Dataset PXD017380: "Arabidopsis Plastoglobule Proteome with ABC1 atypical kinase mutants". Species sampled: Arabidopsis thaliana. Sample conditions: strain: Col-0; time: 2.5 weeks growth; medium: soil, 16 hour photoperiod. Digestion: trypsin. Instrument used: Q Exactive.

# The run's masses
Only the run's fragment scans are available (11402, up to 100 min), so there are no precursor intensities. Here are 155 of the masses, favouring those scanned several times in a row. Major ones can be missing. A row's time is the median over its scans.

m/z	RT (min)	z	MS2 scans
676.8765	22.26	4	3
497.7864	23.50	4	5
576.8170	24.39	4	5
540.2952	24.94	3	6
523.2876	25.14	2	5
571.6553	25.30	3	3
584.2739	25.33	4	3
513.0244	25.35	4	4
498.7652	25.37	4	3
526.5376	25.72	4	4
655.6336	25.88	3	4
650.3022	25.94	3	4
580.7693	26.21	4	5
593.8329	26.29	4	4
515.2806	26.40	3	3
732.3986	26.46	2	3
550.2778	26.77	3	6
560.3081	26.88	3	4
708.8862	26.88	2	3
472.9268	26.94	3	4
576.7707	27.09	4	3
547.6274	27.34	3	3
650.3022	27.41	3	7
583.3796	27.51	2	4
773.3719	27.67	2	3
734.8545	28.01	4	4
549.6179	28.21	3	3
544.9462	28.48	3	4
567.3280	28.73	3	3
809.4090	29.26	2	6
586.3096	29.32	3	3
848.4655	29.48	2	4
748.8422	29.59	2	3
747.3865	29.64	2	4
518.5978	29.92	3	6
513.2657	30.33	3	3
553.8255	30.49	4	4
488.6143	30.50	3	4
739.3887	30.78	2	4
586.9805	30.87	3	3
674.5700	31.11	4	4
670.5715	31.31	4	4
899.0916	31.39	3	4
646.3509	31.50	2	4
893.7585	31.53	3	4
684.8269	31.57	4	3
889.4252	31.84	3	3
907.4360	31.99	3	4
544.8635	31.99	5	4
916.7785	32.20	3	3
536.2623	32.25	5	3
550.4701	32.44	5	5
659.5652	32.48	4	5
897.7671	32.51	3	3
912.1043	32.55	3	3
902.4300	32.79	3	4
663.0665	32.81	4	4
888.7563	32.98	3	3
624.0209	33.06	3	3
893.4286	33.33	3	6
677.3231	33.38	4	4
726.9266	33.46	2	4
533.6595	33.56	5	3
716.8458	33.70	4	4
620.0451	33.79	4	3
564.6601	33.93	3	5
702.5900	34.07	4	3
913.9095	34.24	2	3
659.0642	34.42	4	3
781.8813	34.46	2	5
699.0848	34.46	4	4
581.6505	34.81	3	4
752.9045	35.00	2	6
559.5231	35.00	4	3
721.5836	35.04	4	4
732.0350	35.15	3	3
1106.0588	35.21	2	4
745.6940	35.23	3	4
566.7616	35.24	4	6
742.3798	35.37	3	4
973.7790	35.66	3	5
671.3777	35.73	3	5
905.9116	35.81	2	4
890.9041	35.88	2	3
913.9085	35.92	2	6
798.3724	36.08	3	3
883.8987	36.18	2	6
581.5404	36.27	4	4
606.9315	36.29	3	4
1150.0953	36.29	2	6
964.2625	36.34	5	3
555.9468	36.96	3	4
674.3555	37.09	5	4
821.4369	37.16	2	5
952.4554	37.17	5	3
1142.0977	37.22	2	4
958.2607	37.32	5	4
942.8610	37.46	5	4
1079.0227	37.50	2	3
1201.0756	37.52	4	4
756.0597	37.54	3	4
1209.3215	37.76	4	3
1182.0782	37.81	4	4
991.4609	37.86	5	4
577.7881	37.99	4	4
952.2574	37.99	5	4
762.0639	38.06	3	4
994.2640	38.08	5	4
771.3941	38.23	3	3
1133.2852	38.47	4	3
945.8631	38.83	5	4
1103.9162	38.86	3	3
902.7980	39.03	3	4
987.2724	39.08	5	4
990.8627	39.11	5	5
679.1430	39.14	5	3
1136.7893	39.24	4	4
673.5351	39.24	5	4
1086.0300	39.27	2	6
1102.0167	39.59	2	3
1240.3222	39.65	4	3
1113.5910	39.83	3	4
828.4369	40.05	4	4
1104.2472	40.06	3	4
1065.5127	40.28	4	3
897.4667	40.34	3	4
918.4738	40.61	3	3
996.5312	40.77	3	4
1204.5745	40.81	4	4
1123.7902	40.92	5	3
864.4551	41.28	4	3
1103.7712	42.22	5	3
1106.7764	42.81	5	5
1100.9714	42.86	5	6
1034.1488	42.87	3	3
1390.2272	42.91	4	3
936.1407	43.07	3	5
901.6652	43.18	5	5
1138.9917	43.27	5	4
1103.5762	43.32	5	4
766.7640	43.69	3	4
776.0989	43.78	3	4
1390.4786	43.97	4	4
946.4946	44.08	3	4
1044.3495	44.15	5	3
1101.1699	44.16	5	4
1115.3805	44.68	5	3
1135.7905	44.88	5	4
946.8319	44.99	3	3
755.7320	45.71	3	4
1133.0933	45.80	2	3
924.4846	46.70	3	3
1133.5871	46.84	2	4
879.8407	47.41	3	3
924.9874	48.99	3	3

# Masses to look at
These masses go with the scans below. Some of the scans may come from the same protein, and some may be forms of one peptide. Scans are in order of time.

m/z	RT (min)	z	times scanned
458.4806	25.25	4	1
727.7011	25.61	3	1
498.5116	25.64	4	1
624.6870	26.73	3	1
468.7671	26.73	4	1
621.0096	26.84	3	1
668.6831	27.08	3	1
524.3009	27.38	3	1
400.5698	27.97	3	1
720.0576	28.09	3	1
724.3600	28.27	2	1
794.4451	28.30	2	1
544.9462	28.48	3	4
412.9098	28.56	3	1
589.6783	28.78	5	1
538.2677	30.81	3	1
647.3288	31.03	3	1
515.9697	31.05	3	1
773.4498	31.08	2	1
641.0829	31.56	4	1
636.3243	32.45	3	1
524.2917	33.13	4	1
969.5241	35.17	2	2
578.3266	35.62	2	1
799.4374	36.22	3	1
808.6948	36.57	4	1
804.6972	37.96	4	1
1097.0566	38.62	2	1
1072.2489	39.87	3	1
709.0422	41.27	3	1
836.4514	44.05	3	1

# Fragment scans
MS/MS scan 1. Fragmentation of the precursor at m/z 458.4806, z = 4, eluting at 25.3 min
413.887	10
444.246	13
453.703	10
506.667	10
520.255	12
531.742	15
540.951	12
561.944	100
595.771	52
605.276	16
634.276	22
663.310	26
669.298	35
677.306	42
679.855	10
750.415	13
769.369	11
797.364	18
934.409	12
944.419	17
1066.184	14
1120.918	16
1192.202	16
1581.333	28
Possible peptides: {"FYRAENYHQQYLAK": "probable"}
From: Peptide methionine sulfoxide reductase A4, chloroplastic (MSR4, P54150)
Fragment annotation:
y6 750.42
y7(2+) 444.25
y13(3+) 561.94
b7 944.42
b9(2+) 605.28
b10(2+) 669.30

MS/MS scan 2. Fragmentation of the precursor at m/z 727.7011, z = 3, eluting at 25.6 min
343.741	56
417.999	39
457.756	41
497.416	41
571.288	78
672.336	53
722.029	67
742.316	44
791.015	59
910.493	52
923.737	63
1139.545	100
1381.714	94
Possible peptides: {"RDAIDTKNQADSVVYQTEK": "possible"}
From: Heat shock 70 kDa protein 6, chloroplastic (HSP70-6, Q9STW6) (or a close relative), if the peptide is right
Fragment annotation:
y10 1139.55
b5 571.29
b6 672.34
parent-NH3(3+) 722.03

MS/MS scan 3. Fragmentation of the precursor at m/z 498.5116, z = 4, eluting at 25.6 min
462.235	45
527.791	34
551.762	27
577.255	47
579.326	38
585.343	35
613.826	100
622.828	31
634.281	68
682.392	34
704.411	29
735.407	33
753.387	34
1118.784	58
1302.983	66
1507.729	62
Possible peptides: {"SLRELHLHGNSIGDEGTR": "probable"}
From: T10O24.12 (Q9XIK2)
Fragment annotation:
y4 462.24
y5 577.26
y6 634.28
y14(2+) 753.39
b11(2+) 622.83
b11-H2O(2+) 613.83

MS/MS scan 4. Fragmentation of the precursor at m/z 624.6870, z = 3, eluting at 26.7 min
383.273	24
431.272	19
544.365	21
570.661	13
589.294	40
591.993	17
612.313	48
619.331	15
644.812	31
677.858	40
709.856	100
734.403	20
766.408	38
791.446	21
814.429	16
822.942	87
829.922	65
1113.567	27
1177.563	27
Possible peptides: {"VKLLIQNQDEM[Oxidation]IKAGR": "likely", "VKLLIQNQDEM[Oxidation]LKAGR": "unlikely"}
From: ADP,ATP carrier protein 1, mitochondrial (AAC1, P31167) (or a close relative)
Fragment annotation (first sequence):
y4 431.27
y5 544.37
y10 1177.56
y10(2+) 589.29
y12(2+) 709.86
y13(2+) 766.41
y14(2+) 822.94
y10-CH4SO 1113.57
y11-NH3(2+) 644.81
y12-CH4SO(2+) 677.86
y13-CH4SO(2+) 734.40
y14-NH3(2+) 814.43

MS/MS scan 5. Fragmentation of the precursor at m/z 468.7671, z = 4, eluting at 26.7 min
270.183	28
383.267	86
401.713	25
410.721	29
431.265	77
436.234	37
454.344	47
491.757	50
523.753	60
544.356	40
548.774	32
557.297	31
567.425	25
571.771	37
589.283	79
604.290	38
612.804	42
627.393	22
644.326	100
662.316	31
Possible peptides: {"VKLLIQNQDEM[Oxidation]IKAGR": "likely", "VKLLIQNQDEM[Oxidation]LKAGR": "unlikely"}
From: ADP,ATP carrier protein 1, mitochondrial (AAC1, P31167) (or a close relative)
Fragment annotation (first sequence):
y4 431.27
y5 544.36
y7(2+) 410.72
y10(2+) 589.28
b4 454.34
b5 567.43
y6-CH4SO 627.39
y7-H2O(2+) 401.71
y9-NH3(2+) 523.75

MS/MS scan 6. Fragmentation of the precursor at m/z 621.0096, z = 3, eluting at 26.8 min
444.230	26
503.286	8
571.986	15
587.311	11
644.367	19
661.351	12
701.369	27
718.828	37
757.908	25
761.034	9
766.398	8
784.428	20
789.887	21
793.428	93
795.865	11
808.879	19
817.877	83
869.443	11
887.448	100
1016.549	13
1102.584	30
Possible peptides: {"FKALDLASKPEGTGTPTK": "probable"}
From: Uncharacterized protein At2g37660, chloroplastic (At2g37660, O80934)
Fragment annotation:
y5 503.29
y7 661.35
y9 887.45
y9(2+) 444.23
y11 1102.58
y12(2+) 587.31
y14(2+) 701.37
y15(2+) 757.91
y16(2+) 793.43
y17(3+) 571.99
y9-H2O 869.44
y16-H2O(2+) 784.43

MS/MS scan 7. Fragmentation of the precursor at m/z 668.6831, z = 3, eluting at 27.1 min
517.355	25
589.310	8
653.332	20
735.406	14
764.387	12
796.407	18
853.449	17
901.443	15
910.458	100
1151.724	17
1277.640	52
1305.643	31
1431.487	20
Possible peptides: {"ALDLASKPEGTGT[Formyl]PTKDFK": "unlikely", "ALDLASKPEGT[Formyl]GTPTKDFK": "unlikely", "ALDLAS[Formyl]KPEGTGTPTKDFK": "unlikely"}
From: Uncharacterized protein At2g37660, chloroplastic (At2g37660, O80934), if the peptide is right
Fragment annotation (first sequence):
y6 735.41
y12 1305.64
y12(2+) 653.33
y15(2+) 796.41
y17(2+) 910.46
y17-H2O(2+) 901.44

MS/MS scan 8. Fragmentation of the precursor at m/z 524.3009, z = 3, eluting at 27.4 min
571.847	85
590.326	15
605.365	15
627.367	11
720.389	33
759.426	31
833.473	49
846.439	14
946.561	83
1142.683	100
Possible peptides: {"SVGGQPVLIDSVKGSK": "probable"}
From: Glutamate-1-semialdehyde 2,1-aminomutase 1, chloroplastic (GSA1, P42799)
Fragment annotation:
y6 605.37
y7 720.39
y8 833.47
y9 946.56
y11 1142.68
y11(2+) 571.85
y12-NH3(2+) 627.37

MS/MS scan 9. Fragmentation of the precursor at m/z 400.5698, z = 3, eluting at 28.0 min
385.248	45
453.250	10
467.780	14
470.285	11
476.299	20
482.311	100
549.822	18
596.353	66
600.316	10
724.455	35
Possible peptides: {"TFNLKNPPLR": "confident"}
From: L-ascorbate oxidase (AAO, Q8LPL3)
Fragment annotation:
y4 482.31
y5 596.35
y6 724.46
y8(2+) 476.30
y9(2+) 549.82
y8-NH3(2+) 467.78

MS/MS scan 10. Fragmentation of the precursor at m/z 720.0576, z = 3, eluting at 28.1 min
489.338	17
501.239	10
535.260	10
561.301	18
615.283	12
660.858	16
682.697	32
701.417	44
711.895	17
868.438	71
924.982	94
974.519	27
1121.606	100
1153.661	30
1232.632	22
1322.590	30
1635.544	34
Possible peptides: {"IPVISNVDAQPHADPDTIKK": "probable"}
From: hypothetical protein (AN1_LOCUS9423, A0A5S9X2M9)
Fragment annotation:
y4 489.34
y6 701.42
y10 1121.61
y10(2+) 561.30
y12(2+) 660.86
y16(2+) 868.44
y17(2+) 924.98
y18(2+) 974.52
y11-NH3 1232.63

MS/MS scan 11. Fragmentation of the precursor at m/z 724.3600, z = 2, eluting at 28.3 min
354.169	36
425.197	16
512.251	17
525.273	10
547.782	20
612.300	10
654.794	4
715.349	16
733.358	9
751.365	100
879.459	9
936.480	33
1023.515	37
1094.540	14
Possible peptides: {"[Gln->pyro-Glu]-QLEASGKPESFSGK": "confident"}
From: Oxygen-evolving enhancer protein 1-2, chloroplastic (PSBO2, Q9S841)
Fragment annotation:
y5 525.27
y7 751.37
y8 879.46
y9 936.48
y10 1023.52
y10(2+) 512.25
y11 1094.54
y11(2+) 547.78
y12(2+) 612.30
b3 354.17
b4 425.20
y7-H2O 733.36
parent-H2O(2+) 715.35

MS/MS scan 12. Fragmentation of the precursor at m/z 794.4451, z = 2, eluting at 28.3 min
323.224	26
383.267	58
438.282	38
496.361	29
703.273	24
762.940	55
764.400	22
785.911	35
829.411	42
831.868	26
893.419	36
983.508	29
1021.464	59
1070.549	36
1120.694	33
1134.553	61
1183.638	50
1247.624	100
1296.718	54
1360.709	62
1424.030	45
Possible peptides: {"VKLLIQNQDEM[Oxidation]IK": "likely", "VKLLIQNQDEM[Oxidation]LK": "unlikely"}
From: ADP,ATP carrier protein 1, mitochondrial (AAC1, P31167) (or a close relative)
Fragment annotation (first sequence):
y7 893.42
y8 1021.46
y9 1134.55
y10 1247.62
y11 1360.71
y7-CH4SO 829.41
y9-CH4SO 1070.55
y10-CH4SO 1183.64
y11-CH4SO 1296.72

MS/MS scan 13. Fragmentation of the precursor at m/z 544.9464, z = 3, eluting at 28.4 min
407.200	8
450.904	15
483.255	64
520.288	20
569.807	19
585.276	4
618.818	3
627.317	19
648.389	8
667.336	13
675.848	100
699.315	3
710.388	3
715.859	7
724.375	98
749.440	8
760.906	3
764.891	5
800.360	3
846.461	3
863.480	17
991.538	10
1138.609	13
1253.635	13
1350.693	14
Possible peptides: {"NAPPDFQNTKLMTR": "confident"}
From: Oxygen-evolving enhancer protein 1-2, chloroplastic (PSBO2, Q9S841)
Fragment annotation:
y4 520.29
y5 648.39
y6 749.44
y7 863.48
y8 991.54
y9 1138.61
y9(2+) 569.81
y10 1253.64
y10(2+) 627.32
y11 1350.69
y11(2+) 675.85
y11(3+) 450.90
y12(2+) 724.38
y12(3+) 483.26
y7-NH3 846.46
y11-NH3(2+) 667.34
y12-NH3(2+) 715.86
internal-PPDFQN 699.32

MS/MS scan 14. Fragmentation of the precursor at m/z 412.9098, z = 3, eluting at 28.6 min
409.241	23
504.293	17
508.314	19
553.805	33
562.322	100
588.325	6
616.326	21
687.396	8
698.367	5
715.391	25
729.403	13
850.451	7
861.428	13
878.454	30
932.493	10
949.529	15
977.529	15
Possible peptides: {"LSRFPQVYVK": "probable"}
From: Catalytic/ hydrolase (At2g35440, Q682E0)
Fragment annotation:
y3 409.24
y4 508.31
y9(2+) 562.32
b4 504.29
b6 729.40
y9-NH3(2+) 553.81

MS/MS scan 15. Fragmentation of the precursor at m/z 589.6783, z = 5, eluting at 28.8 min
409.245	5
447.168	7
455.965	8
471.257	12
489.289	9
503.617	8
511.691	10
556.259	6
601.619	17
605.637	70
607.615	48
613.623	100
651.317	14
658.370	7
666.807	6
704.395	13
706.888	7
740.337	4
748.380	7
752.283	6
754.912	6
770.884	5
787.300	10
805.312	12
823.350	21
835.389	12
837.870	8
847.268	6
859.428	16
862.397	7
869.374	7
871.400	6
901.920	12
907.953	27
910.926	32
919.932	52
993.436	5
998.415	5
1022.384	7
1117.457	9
Possible peptides: {"GGSTGYDNAVALPAGGRGDEEELSKENVK plus an aluminium ion in place of three protons (+23.958 Da), site not determined": "possible"}
From: Oxygen-evolving enhancer protein 1-2, chloroplastic (PSBO2, Q9S841), if the peptide is right
Fragment annotation:
y6 704.40
y7(2+) 409.25
y16(2+) 871.40
y17(2+) 919.93
y17(3+) 613.62
y18(3+) 651.32
b8 752.28
b11 993.44
b26(3+) 862.40
y4-H2O 471.26
y17-H2O(2+) 910.93
b9-H2O 805.31

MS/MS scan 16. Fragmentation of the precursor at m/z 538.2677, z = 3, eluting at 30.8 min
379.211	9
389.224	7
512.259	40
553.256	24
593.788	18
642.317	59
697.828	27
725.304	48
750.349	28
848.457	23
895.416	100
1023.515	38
Possible peptides: {"LSEPYKGIGDC[Propionamide]FGR": "probable"}
From: ADP,ATP carrier protein 1, mitochondrial (AAC1, P31167)
Fragment annotation:
y3 379.21
y4 553.26
y6 725.30
y8 895.42
y9 1023.52
y9(2+) 512.26
y10(2+) 593.79
y11(2+) 642.32
y13(2+) 750.35
y12-H2O(2+) 697.83

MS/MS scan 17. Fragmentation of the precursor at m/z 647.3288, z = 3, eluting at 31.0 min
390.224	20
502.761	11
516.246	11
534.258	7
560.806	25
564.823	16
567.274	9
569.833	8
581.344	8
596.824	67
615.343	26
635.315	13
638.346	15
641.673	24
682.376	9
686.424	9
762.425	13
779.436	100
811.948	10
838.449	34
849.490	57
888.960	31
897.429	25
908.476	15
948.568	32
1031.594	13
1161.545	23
Possible peptides: {"YTGKKFC[Carbamidomethyl]FEPTSFTVK": "probable"}
From: Oxygen-evolving enhancer protein 1-2, chloroplastic (PSBO2, Q9S841)
Fragment annotation:
y6 682.38
y7 779.44
y7(2+) 390.22
y8 908.48
y15(2+) 888.96
b9 1161.55
b15(2+) 897.43
internal-PTSFT 534.26

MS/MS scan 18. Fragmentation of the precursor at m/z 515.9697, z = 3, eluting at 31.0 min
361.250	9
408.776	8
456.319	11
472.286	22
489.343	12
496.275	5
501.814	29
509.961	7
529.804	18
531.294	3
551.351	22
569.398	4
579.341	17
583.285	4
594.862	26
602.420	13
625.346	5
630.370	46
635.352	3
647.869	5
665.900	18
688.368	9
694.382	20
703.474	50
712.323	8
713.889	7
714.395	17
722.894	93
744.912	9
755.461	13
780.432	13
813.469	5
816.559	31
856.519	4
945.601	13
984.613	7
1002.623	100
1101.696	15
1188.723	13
Possible peptides: {"NTAASVGEITLKITK": "confident"}
From: Oxygen-evolving enhancer protein 1-2, chloroplastic (PSBO2, Q9S841)
Fragment annotation:
y3 361.25
y4 489.34
y5 602.42
y6 703.47
y7 816.56
y7(2+) 408.78
y8 945.60
y9 1002.62
y9(2+) 501.81
y10 1101.70
y10(2+) 551.35
y11 1188.72
y11(2+) 594.86
y12(2+) 630.37
y13(2+) 665.90
y9-H2O 984.61
b7-H2O 583.29
b8-H2O 712.32
parent-H2O(3+) 509.96
internal-ITLK 456.32

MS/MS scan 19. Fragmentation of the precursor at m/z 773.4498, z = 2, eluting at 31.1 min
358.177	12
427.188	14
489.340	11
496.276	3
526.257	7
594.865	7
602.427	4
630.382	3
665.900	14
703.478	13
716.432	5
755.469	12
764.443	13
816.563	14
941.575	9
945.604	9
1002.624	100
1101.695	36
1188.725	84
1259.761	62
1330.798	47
Same neutral mass as scan 18, in a different charge state and at about the same time. Recurring here: that scan's y7, y8, y9, y10, y11, y11(2+), y12(2+) and y13(2+).
Possible peptides: {"NTAASVGEITLKITK": "confident"}
From: Oxygen-evolving enhancer protein 1-2, chloroplastic (PSBO2, Q9S841)
Fragment annotation:
y4 489.34
y5 602.43
y6 703.48
y7 816.56
y8 945.60
y9 1002.62
y10 1101.70
y11 1188.73
y11(2+) 594.87
y12 1259.76
y12(2+) 630.38
y13 1330.80
y13(2+) 665.90
y14(2+) 716.43
b4 358.18
b5-H2O 427.19
b6-H2O 526.26
parent-H2O(2+) 764.44

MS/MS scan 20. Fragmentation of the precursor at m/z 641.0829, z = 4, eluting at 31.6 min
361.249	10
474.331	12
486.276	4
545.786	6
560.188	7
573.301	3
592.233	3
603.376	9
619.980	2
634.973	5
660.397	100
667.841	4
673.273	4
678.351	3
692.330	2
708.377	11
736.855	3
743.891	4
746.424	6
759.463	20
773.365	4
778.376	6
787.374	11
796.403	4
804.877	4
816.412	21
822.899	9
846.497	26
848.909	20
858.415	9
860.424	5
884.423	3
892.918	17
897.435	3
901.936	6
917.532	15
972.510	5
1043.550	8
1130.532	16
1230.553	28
Possible peptides: {"GDEEELSKENVKNTAASVGEITLK": "confident"}
From: Oxygen-evolving enhancer protein 1-2, chloroplastic (PSBO2, Q9S841)
Fragment annotation:
y3 361.25
y4 474.33
y5 603.38
y6 660.40
y7 759.46
y8 846.50
y9 917.53
b5 560.19
b6 673.27
b11 1230.55
b13(2+) 736.86
b14(2+) 787.37
b15(2+) 822.90
b16(2+) 858.42
b17(2+) 901.94
y10-NH3(2+) 486.28
b14-H2O(2+) 778.38
b17-H2O(2+) 892.92

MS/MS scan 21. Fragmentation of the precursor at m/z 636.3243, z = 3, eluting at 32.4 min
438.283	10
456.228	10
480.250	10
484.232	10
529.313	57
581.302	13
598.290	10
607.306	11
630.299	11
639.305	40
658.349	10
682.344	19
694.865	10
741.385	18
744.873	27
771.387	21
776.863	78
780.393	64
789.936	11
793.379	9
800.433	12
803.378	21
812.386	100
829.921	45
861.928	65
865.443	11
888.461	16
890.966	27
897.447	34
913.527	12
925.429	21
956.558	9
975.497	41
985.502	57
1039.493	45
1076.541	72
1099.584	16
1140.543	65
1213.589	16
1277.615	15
Possible peptides: {"LAVAGAFHTSFM[Oxidation]EPAVSR": "confident"}
From: hypothetical protein (AN1_LOCUS9423, A0A5S9X2M9)
Fragment annotation:
y5 529.31
y6 658.35
y9 1039.49
y10 1140.54
y11 1277.62
y11(2+) 639.31
y14(2+) 776.86
y15(2+) 812.39
y16(2+) 861.93
y17(2+) 897.45
y8-CH4SO 888.46
y9-CH4SO 975.50
y10-CH4SO 1076.54
y11-CH4SO(2+) 607.31
y11-H2O(2+) 630.30
y14-CH4SO(2+) 744.87
y15-CH4SO(2+) 780.39
y15-H2O(2+) 803.38
y16-CH4SO(2+) 829.92
y17-CH4SO(2+) 865.44
Likely also present: GASDLRVTLADQTTFDAK/3 at m/z 637.00, with y4 480.25, y6 682.34, b8 800.43, y8 925.43, b11 1099.58

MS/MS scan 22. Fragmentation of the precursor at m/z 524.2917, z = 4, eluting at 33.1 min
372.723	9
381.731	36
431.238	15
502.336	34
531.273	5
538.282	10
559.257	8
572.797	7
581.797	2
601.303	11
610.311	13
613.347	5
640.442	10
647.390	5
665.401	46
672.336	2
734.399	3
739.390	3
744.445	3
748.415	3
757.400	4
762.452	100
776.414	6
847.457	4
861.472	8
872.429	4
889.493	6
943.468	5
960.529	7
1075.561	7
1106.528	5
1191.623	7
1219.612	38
Possible peptides: {"RKAEQYLADSGIPYTIIR": "confident"}
From: Uncharacterized protein At2g37660, chloroplastic (At2g37660, O80934)
Fragment annotation:
y4 502.34
y5 665.40
y6 762.45
y6(2+) 381.73
b5 613.35
b6 776.41
b7 889.49
b8 960.53
b9 1075.56
b9(2+) 538.28
b10(2+) 581.80
b11 1219.61
b11(2+) 610.31
y5-H2O 647.39
y6-H2O 744.45
y6-H2O(2+) 372.72
b10-H2O(2+) 572.80
b11-H2O(2+) 601.30
a6 748.42
a11 1191.62

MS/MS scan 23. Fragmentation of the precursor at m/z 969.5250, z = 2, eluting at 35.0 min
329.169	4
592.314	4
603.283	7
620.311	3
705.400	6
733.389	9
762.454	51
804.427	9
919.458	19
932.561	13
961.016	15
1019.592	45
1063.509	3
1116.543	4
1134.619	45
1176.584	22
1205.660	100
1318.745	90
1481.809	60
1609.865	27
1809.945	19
Relative to scan 22, the neutral mass is about 156.10 Da lighter. The peaks in common include scan 22's y6. Moved by the same mass: scan 22's b6 to 620.31 (b5 here), b7 to 733.39 (b6 here), b8 to 804.43 (b7 here), b9 to 919.46 (b8 here), b11 to 1063.51 (b10 here).
Possible peptides: {"KAEQYLADSGIPYTIIR": "confident"}
From: Uncharacterized protein At2g37660, chloroplastic (At2g37660, O80934)
Fragment annotation:
y6 762.45
y8 932.56
y9 1019.59
y10 1134.62
y11 1205.66
y12 1318.75
y13 1481.81
y14 1609.87
y16 1809.95
b5 620.31
b6 733.39
b7 804.43
b8 919.46
b10 1063.51
b11 1176.58
b5-NH3 603.28
a5 592.31
a6 705.40
parent-NH3(2+) 961.02

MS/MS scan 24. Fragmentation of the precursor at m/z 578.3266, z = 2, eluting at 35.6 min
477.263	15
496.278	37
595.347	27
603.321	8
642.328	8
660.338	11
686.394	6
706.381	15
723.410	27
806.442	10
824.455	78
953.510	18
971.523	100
Possible peptides: {"ALFTQVTTKF": "confident"}
From: Uncharacterized protein At2g37660, chloroplastic (At2g37660, O80934)
Fragment annotation:
y4 496.28
y5 595.35
y6 723.41
y7 824.46
y8 971.52
y6-NH3 706.38
y7-H2O 806.44
y8-H2O 953.51
y8-H2O(2+) 477.26

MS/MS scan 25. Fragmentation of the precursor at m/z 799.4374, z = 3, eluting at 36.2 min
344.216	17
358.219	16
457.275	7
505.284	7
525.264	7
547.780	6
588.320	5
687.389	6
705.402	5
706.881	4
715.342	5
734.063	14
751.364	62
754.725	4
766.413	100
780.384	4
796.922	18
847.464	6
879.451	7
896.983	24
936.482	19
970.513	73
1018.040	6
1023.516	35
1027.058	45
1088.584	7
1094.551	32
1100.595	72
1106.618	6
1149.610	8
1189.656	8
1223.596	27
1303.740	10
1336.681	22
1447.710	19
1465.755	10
Compared with scan 11, the neutral mass is about 948.58 Da heavier. Recurring here: that scan's y5, y7, y8, y9, y10, y11 and y11(2+).
Possible peptides: {"VPFLFTVKQLEASGKPESFSGK": "confident"}
From: Oxygen-evolving enhancer protein 1-2, chloroplastic (PSBO2, Q9S841)
Fragment annotation:
y5 525.26
y7 751.36
y8 879.45
y9 936.48
y10 1023.52
y11 1094.55
y11(2+) 547.78
y12 1223.60
y13 1336.68
y15(2+) 796.92
y17(2+) 896.98
y18(2+) 970.51
y19(2+) 1027.06
y20(2+) 1100.60
y20(3+) 734.06
y21(3+) 766.41
b6 705.40
b12(2+) 687.39
y14-NH3 1447.71
y19-H2O(2+) 1018.04
b20-NH3(2+) 1088.58
internal-TVKQ 457.28
internal-PFLF 505.28

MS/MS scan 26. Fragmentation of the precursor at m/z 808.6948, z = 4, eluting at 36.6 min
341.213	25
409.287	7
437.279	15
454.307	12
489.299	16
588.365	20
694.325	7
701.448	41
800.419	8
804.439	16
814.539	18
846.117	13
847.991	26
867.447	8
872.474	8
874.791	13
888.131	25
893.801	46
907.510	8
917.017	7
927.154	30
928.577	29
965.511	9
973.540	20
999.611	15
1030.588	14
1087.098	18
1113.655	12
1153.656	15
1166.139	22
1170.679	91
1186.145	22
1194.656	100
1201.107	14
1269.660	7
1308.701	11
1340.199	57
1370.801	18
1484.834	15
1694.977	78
Possible peptides: {"QIVLVGSM[Oxidation]GGTNINHPLNSIGNANILVWKR": "confident"}
From: Uncharacterized protein At2g37660, chloroplastic (At2g37660, O80934)
Fragment annotation:
y3 489.30
y4 588.37
y5 701.45
y6 814.54
y7 928.58
y8 999.61
y9 1113.66
y10 1170.68
y12 1370.80
y13 1484.83
y15 1694.98
y15(2+) 847.99
y17(2+) 973.54
y19(2+) 1087.10
y21(2+) 1166.14
y22(2+) 1194.66
y24(3+) 874.79
y25(2+) 1340.20
y25(3+) 893.80
b3 341.21
b4 454.31
y10-NH3 1153.66
y16-H2O(2+) 907.51
y22-NH3(2+) 1186.15
b4-NH3 437.28
b13-NH3 1269.66
b24-NH3(2+) 1201.11
parent-NH3(4+) 804.44

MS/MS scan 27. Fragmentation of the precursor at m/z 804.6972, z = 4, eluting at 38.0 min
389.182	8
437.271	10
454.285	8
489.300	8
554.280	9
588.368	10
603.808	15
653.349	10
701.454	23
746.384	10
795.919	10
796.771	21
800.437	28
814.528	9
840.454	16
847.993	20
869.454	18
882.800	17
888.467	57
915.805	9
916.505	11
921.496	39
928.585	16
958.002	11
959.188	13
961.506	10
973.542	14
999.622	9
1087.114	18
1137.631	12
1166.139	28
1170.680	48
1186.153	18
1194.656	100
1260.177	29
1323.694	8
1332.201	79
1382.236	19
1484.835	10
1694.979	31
Against scan 26, this peptide measures about 15.99 Da lighter. Recurring here: that scan's y10, y13, y15, y15(2+), y17(2+), y19(2+), y21(2+) and y22(2+). Moved by the same mass, divided by the ion's charge: scan 26's y24(3+) to 869.45, y25(2+) to 1332.20, y25(3+) to 888.47.
Possible peptides: {"QIVLVGSMGGTNINHPLNSIGNANILVWKR": "confident"}
From: Uncharacterized protein At2g37660, chloroplastic (At2g37660, O80934)
Fragment annotation:
y3 489.30
y4 588.37
y5 701.45
y6 814.53
y7 928.59
y8 999.62
y10 1170.68
y13 1484.84
y15 1694.98
y15(2+) 847.99
y17(2+) 973.54
y19(2+) 1087.11
y20(2+) 1137.63
y21(2+) 1166.14
y22(2+) 1194.66
y22(3+) 796.77
y23(2+) 1260.18
y23(3+) 840.45
y24(3+) 869.45
y25(2+) 1332.20
y25(3+) 888.47
y26(3+) 921.50
y27(3+) 959.19
y22-NH3(2+) 1186.15
y25-NH3(2+) 1323.69
b4-NH3 437.27
b19-H2O(2+) 958.00
parent-NH3(4+) 800.44

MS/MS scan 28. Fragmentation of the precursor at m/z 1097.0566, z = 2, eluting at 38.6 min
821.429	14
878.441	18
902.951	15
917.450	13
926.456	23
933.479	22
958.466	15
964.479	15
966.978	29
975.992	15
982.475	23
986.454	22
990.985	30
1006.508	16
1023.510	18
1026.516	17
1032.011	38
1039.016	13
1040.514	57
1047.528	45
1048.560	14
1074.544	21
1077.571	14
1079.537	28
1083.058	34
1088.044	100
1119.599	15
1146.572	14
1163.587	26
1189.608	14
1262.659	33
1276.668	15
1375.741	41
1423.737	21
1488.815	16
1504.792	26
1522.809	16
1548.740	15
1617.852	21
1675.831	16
Possible peptides: unassigned

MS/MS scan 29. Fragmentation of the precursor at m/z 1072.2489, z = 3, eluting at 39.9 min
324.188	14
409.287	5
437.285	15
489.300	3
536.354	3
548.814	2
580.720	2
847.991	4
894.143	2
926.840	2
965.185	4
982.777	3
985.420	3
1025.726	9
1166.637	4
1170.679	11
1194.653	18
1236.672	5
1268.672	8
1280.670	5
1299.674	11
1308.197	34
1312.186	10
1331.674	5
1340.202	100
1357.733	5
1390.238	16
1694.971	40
Against scan 26, the neutral mass is about 17.03 Da lighter. The peaks in common include scan 26's y3, y10, y15, y15(2+), y22(2+) and y25(2+). Moved by the same mass: scan 26's b3 to 324.19.
Possible peptides: {"[Gln->pyro-Glu]-QIVLVGSM[Oxidation]GGTNINHPLNSIGNANILVWKR": "possible"}
From: Uncharacterized protein At2g37660, chloroplastic (At2g37660, O80934), if the peptide is right
Fragment annotation:
y3 489.30
y10 1170.68
y15 1694.97
y15(2+) 847.99
y22(2+) 1194.65
y25(2+) 1340.20
b3 324.19
b5 536.35
y9-NH3(2+) 548.81
y25-CH4SO(2+) 1308.20
y25-NH3(2+) 1331.67

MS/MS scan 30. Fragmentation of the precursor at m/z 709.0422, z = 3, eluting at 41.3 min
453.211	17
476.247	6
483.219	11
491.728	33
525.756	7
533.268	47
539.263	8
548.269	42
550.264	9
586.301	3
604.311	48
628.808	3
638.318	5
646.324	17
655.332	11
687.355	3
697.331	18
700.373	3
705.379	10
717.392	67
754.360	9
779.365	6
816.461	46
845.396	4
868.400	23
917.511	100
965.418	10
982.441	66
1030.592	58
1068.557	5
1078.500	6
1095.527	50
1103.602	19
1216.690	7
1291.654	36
Possible peptides: {"HLSDPFGNNLLTVIAGTAER": "confident"}
From: Chlorophyll a-b binding protein CP26, chloroplastic (LHCB5, Q9XF89)
Fragment annotation:
y4 476.25
y5 533.27
y6 604.31
y7 717.39
y8 816.46
y9 917.51
y10 1030.59
b4 453.21
b5 550.26
b6 697.33
b7 754.36
b8 868.40
b9 982.44
b9(2+) 491.73
b10 1095.53
b10(2+) 548.27
b12(2+) 655.33
y6-H2O 586.30
y7-NH3 700.37
b9-NH3 965.42
b10-NH3 1078.50
b10-H2O(2+) 539.26
b12-H2O 1291.65
b12-H2O(2+) 646.32

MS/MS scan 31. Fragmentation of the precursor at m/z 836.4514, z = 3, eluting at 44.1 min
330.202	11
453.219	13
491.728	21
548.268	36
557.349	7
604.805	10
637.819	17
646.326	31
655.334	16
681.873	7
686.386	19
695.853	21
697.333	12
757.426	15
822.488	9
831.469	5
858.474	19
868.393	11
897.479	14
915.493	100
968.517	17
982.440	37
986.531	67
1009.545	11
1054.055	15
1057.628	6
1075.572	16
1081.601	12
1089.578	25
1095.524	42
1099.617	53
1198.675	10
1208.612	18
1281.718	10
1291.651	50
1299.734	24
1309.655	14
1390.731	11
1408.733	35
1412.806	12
Against scan 30, this peptide measures about 382.23 Da heavier. Recurring here: scan 30's b6, b8, b9, b9(2+), b10, b10(2+) and b12(2+). Shifted by that mass: that scan's y4 to 858.47 (y8 here), y5 to 915.49 (y9 here), y6 to 986.53 (y10 here), y7 to 1099.62 (y11 here), y8 to 1198.68 (y12 here).
Possible peptides: {"HLSDPFGNNLLTVIAGTAERAPTL": "confident"}
From: Chlorophyll a-b binding protein CP26, chloroplastic (LHCB5, Q9XF89)
Fragment annotation:
y3 330.20
y5 557.35
y6 686.39
y7 757.43
y8 858.47
y9 915.49
y10 986.53
y11 1099.62
y12 1198.68
y13 1299.73
y14 1412.81
b6 697.33
b8 868.39
b9 982.44
b9(2+) 491.73
b10 1095.52
b10(2+) 548.27
b11 1208.61
b11(2+) 604.81
b12 1309.66
b12(2+) 655.33
b13 1408.73
b20(2+) 1054.06
b21(2+) 1089.58
y9-H2O 897.48
y10-H2O 968.52
y11-H2O 1081.60
y13-H2O 1281.72
b12-H2O 1291.65
b12-H2O(2+) 646.33
b13-H2O 1390.73
b13-H2O(2+) 695.85

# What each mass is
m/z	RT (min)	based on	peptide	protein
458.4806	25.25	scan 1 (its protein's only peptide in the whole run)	FYRAENYHQQYLAK	MSR4 (rests on one peptide)
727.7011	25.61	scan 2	RDAIDTKNQADSVVYQTEK (uncertain)	HSP70-6 (or a close relative), if the peptide is right
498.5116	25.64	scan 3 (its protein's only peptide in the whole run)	SLRELHLHGNSIGDEGTR	T10O24.12 (Q9XIK2) (rests on one peptide)
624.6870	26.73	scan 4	VKLLIQNQDEM[Oxidation]IKAGR (I or L uncertain)	AAC1 (or a close relative)
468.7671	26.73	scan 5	VKLLIQNQDEM[Oxidation]IKAGR (I or L uncertain)	AAC1 (or a close relative)
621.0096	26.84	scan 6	FKALDLASKPEGTGTPTK	At2g37660
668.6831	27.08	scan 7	ALDLASKPEGTGT[Formyl]PTKDFK (only a guess)	At2g37660, if the peptide is right
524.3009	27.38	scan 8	SVGGQPVLIDSVKGSK	GSA1
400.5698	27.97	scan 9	TFNLKNPPLR	AAO
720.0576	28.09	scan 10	IPVISNVDAQPHADPDTIKK	hypothetical protein (A0A5S9X2M9)
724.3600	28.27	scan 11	[Gln->pyro-Glu]-QLEASGKPESFSGK	PSBO2
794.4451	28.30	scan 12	VKLLIQNQDEM[Oxidation]IK (I or L uncertain)	AAC1 (or a close relative)
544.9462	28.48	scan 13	NAPPDFQNTKLMTR	PSBO2
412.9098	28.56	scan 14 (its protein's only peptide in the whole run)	LSRFPQVYVK	Catalytic/ hydrolase (Q682E0) (rests on one peptide)
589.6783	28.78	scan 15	GGSTGYDNAVALPAGGRGDEEELSKENVK + an aluminium ion in place of three protons (+23.958 Da) (site open) (only a guess)	PSBO2, if the peptide is right
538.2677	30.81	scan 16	LSEPYKGIGDC[Propionamide]FGR	AAC1
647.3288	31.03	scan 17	YTGKKFC[Carbamidomethyl]FEPTSFTVK	PSBO2
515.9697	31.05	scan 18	NTAASVGEITLKITK	PSBO2
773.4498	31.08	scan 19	NTAASVGEITLKITK	PSBO2
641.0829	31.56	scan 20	GDEEELSKENVKNTAASVGEITLK	PSBO2
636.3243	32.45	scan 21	LAVAGAFHTSFM[Oxidation]EPAVSR	hypothetical protein (A0A5S9X2M9)
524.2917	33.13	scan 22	RKAEQYLADSGIPYTIIR	At2g37660
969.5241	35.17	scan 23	KAEQYLADSGIPYTIIR	At2g37660
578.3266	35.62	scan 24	ALFTQVTTKF	At2g37660
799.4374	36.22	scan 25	VPFLFTVKQLEASGKPESFSGK	PSBO2
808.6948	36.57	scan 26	QIVLVGSM[Oxidation]GGTNINHPLNSIGNANILVWKR	At2g37660
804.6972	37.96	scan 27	QIVLVGSMGGTNINHPLNSIGNANILVWKR	At2g37660
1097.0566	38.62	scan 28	not assigned	-
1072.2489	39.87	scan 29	[Gln->pyro-Glu]-QIVLVGSM[Oxidation]GGTNINHPLNSIGNANILVWKR (uncertain)	At2g37660, if the peptide is right
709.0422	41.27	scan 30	HLSDPFGNNLLTVIAGTAER	LHCB5
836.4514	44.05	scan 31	HLSDPFGNNLLTVIAGTAERAPTL	LHCB5

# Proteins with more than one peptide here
- Scans 4, 5, 12 and 16: 3 peptides of ADP,ATP carrier protein 1, mitochondrial (AAC1, P31167). These scans cover residues 104-133 of its 381 residues. 2 of the peptides could also come from a close relative.
- Scans 6, 22, 23, 24, 26 and 27: 5 peptides of Uncharacterized protein At2g37660, chloroplastic (At2g37660, O80934). These scans cover residues 199-245, 295-312 and 316-325 of its 325 residues. Scans 7 and 29 may belong here too.
- Scans 10 and 21: 2 peptides of hypothetical protein (AN1_LOCUS9423, A0A5S9X2M9). These scans cover residues 288-305 and 320-339 of its 393 residues.
- Scans 11, 13, 17, 18, 19, 20 and 25: 6 peptides of Oxygen-evolving enhancer protein 1-2, chloroplastic (PSBO2, Q9S841). These scans cover residues 130-145, 152-165, 208-229 and 264-290 of its 331 residues. Scan 15 may belong here too.
- Scans 30 and 31: 2 peptides of Chlorophyll a-b binding protein CP26, chloroplastic (LHCB5, Q9XF89). These scans cover residues 257-280 of its 280 residues.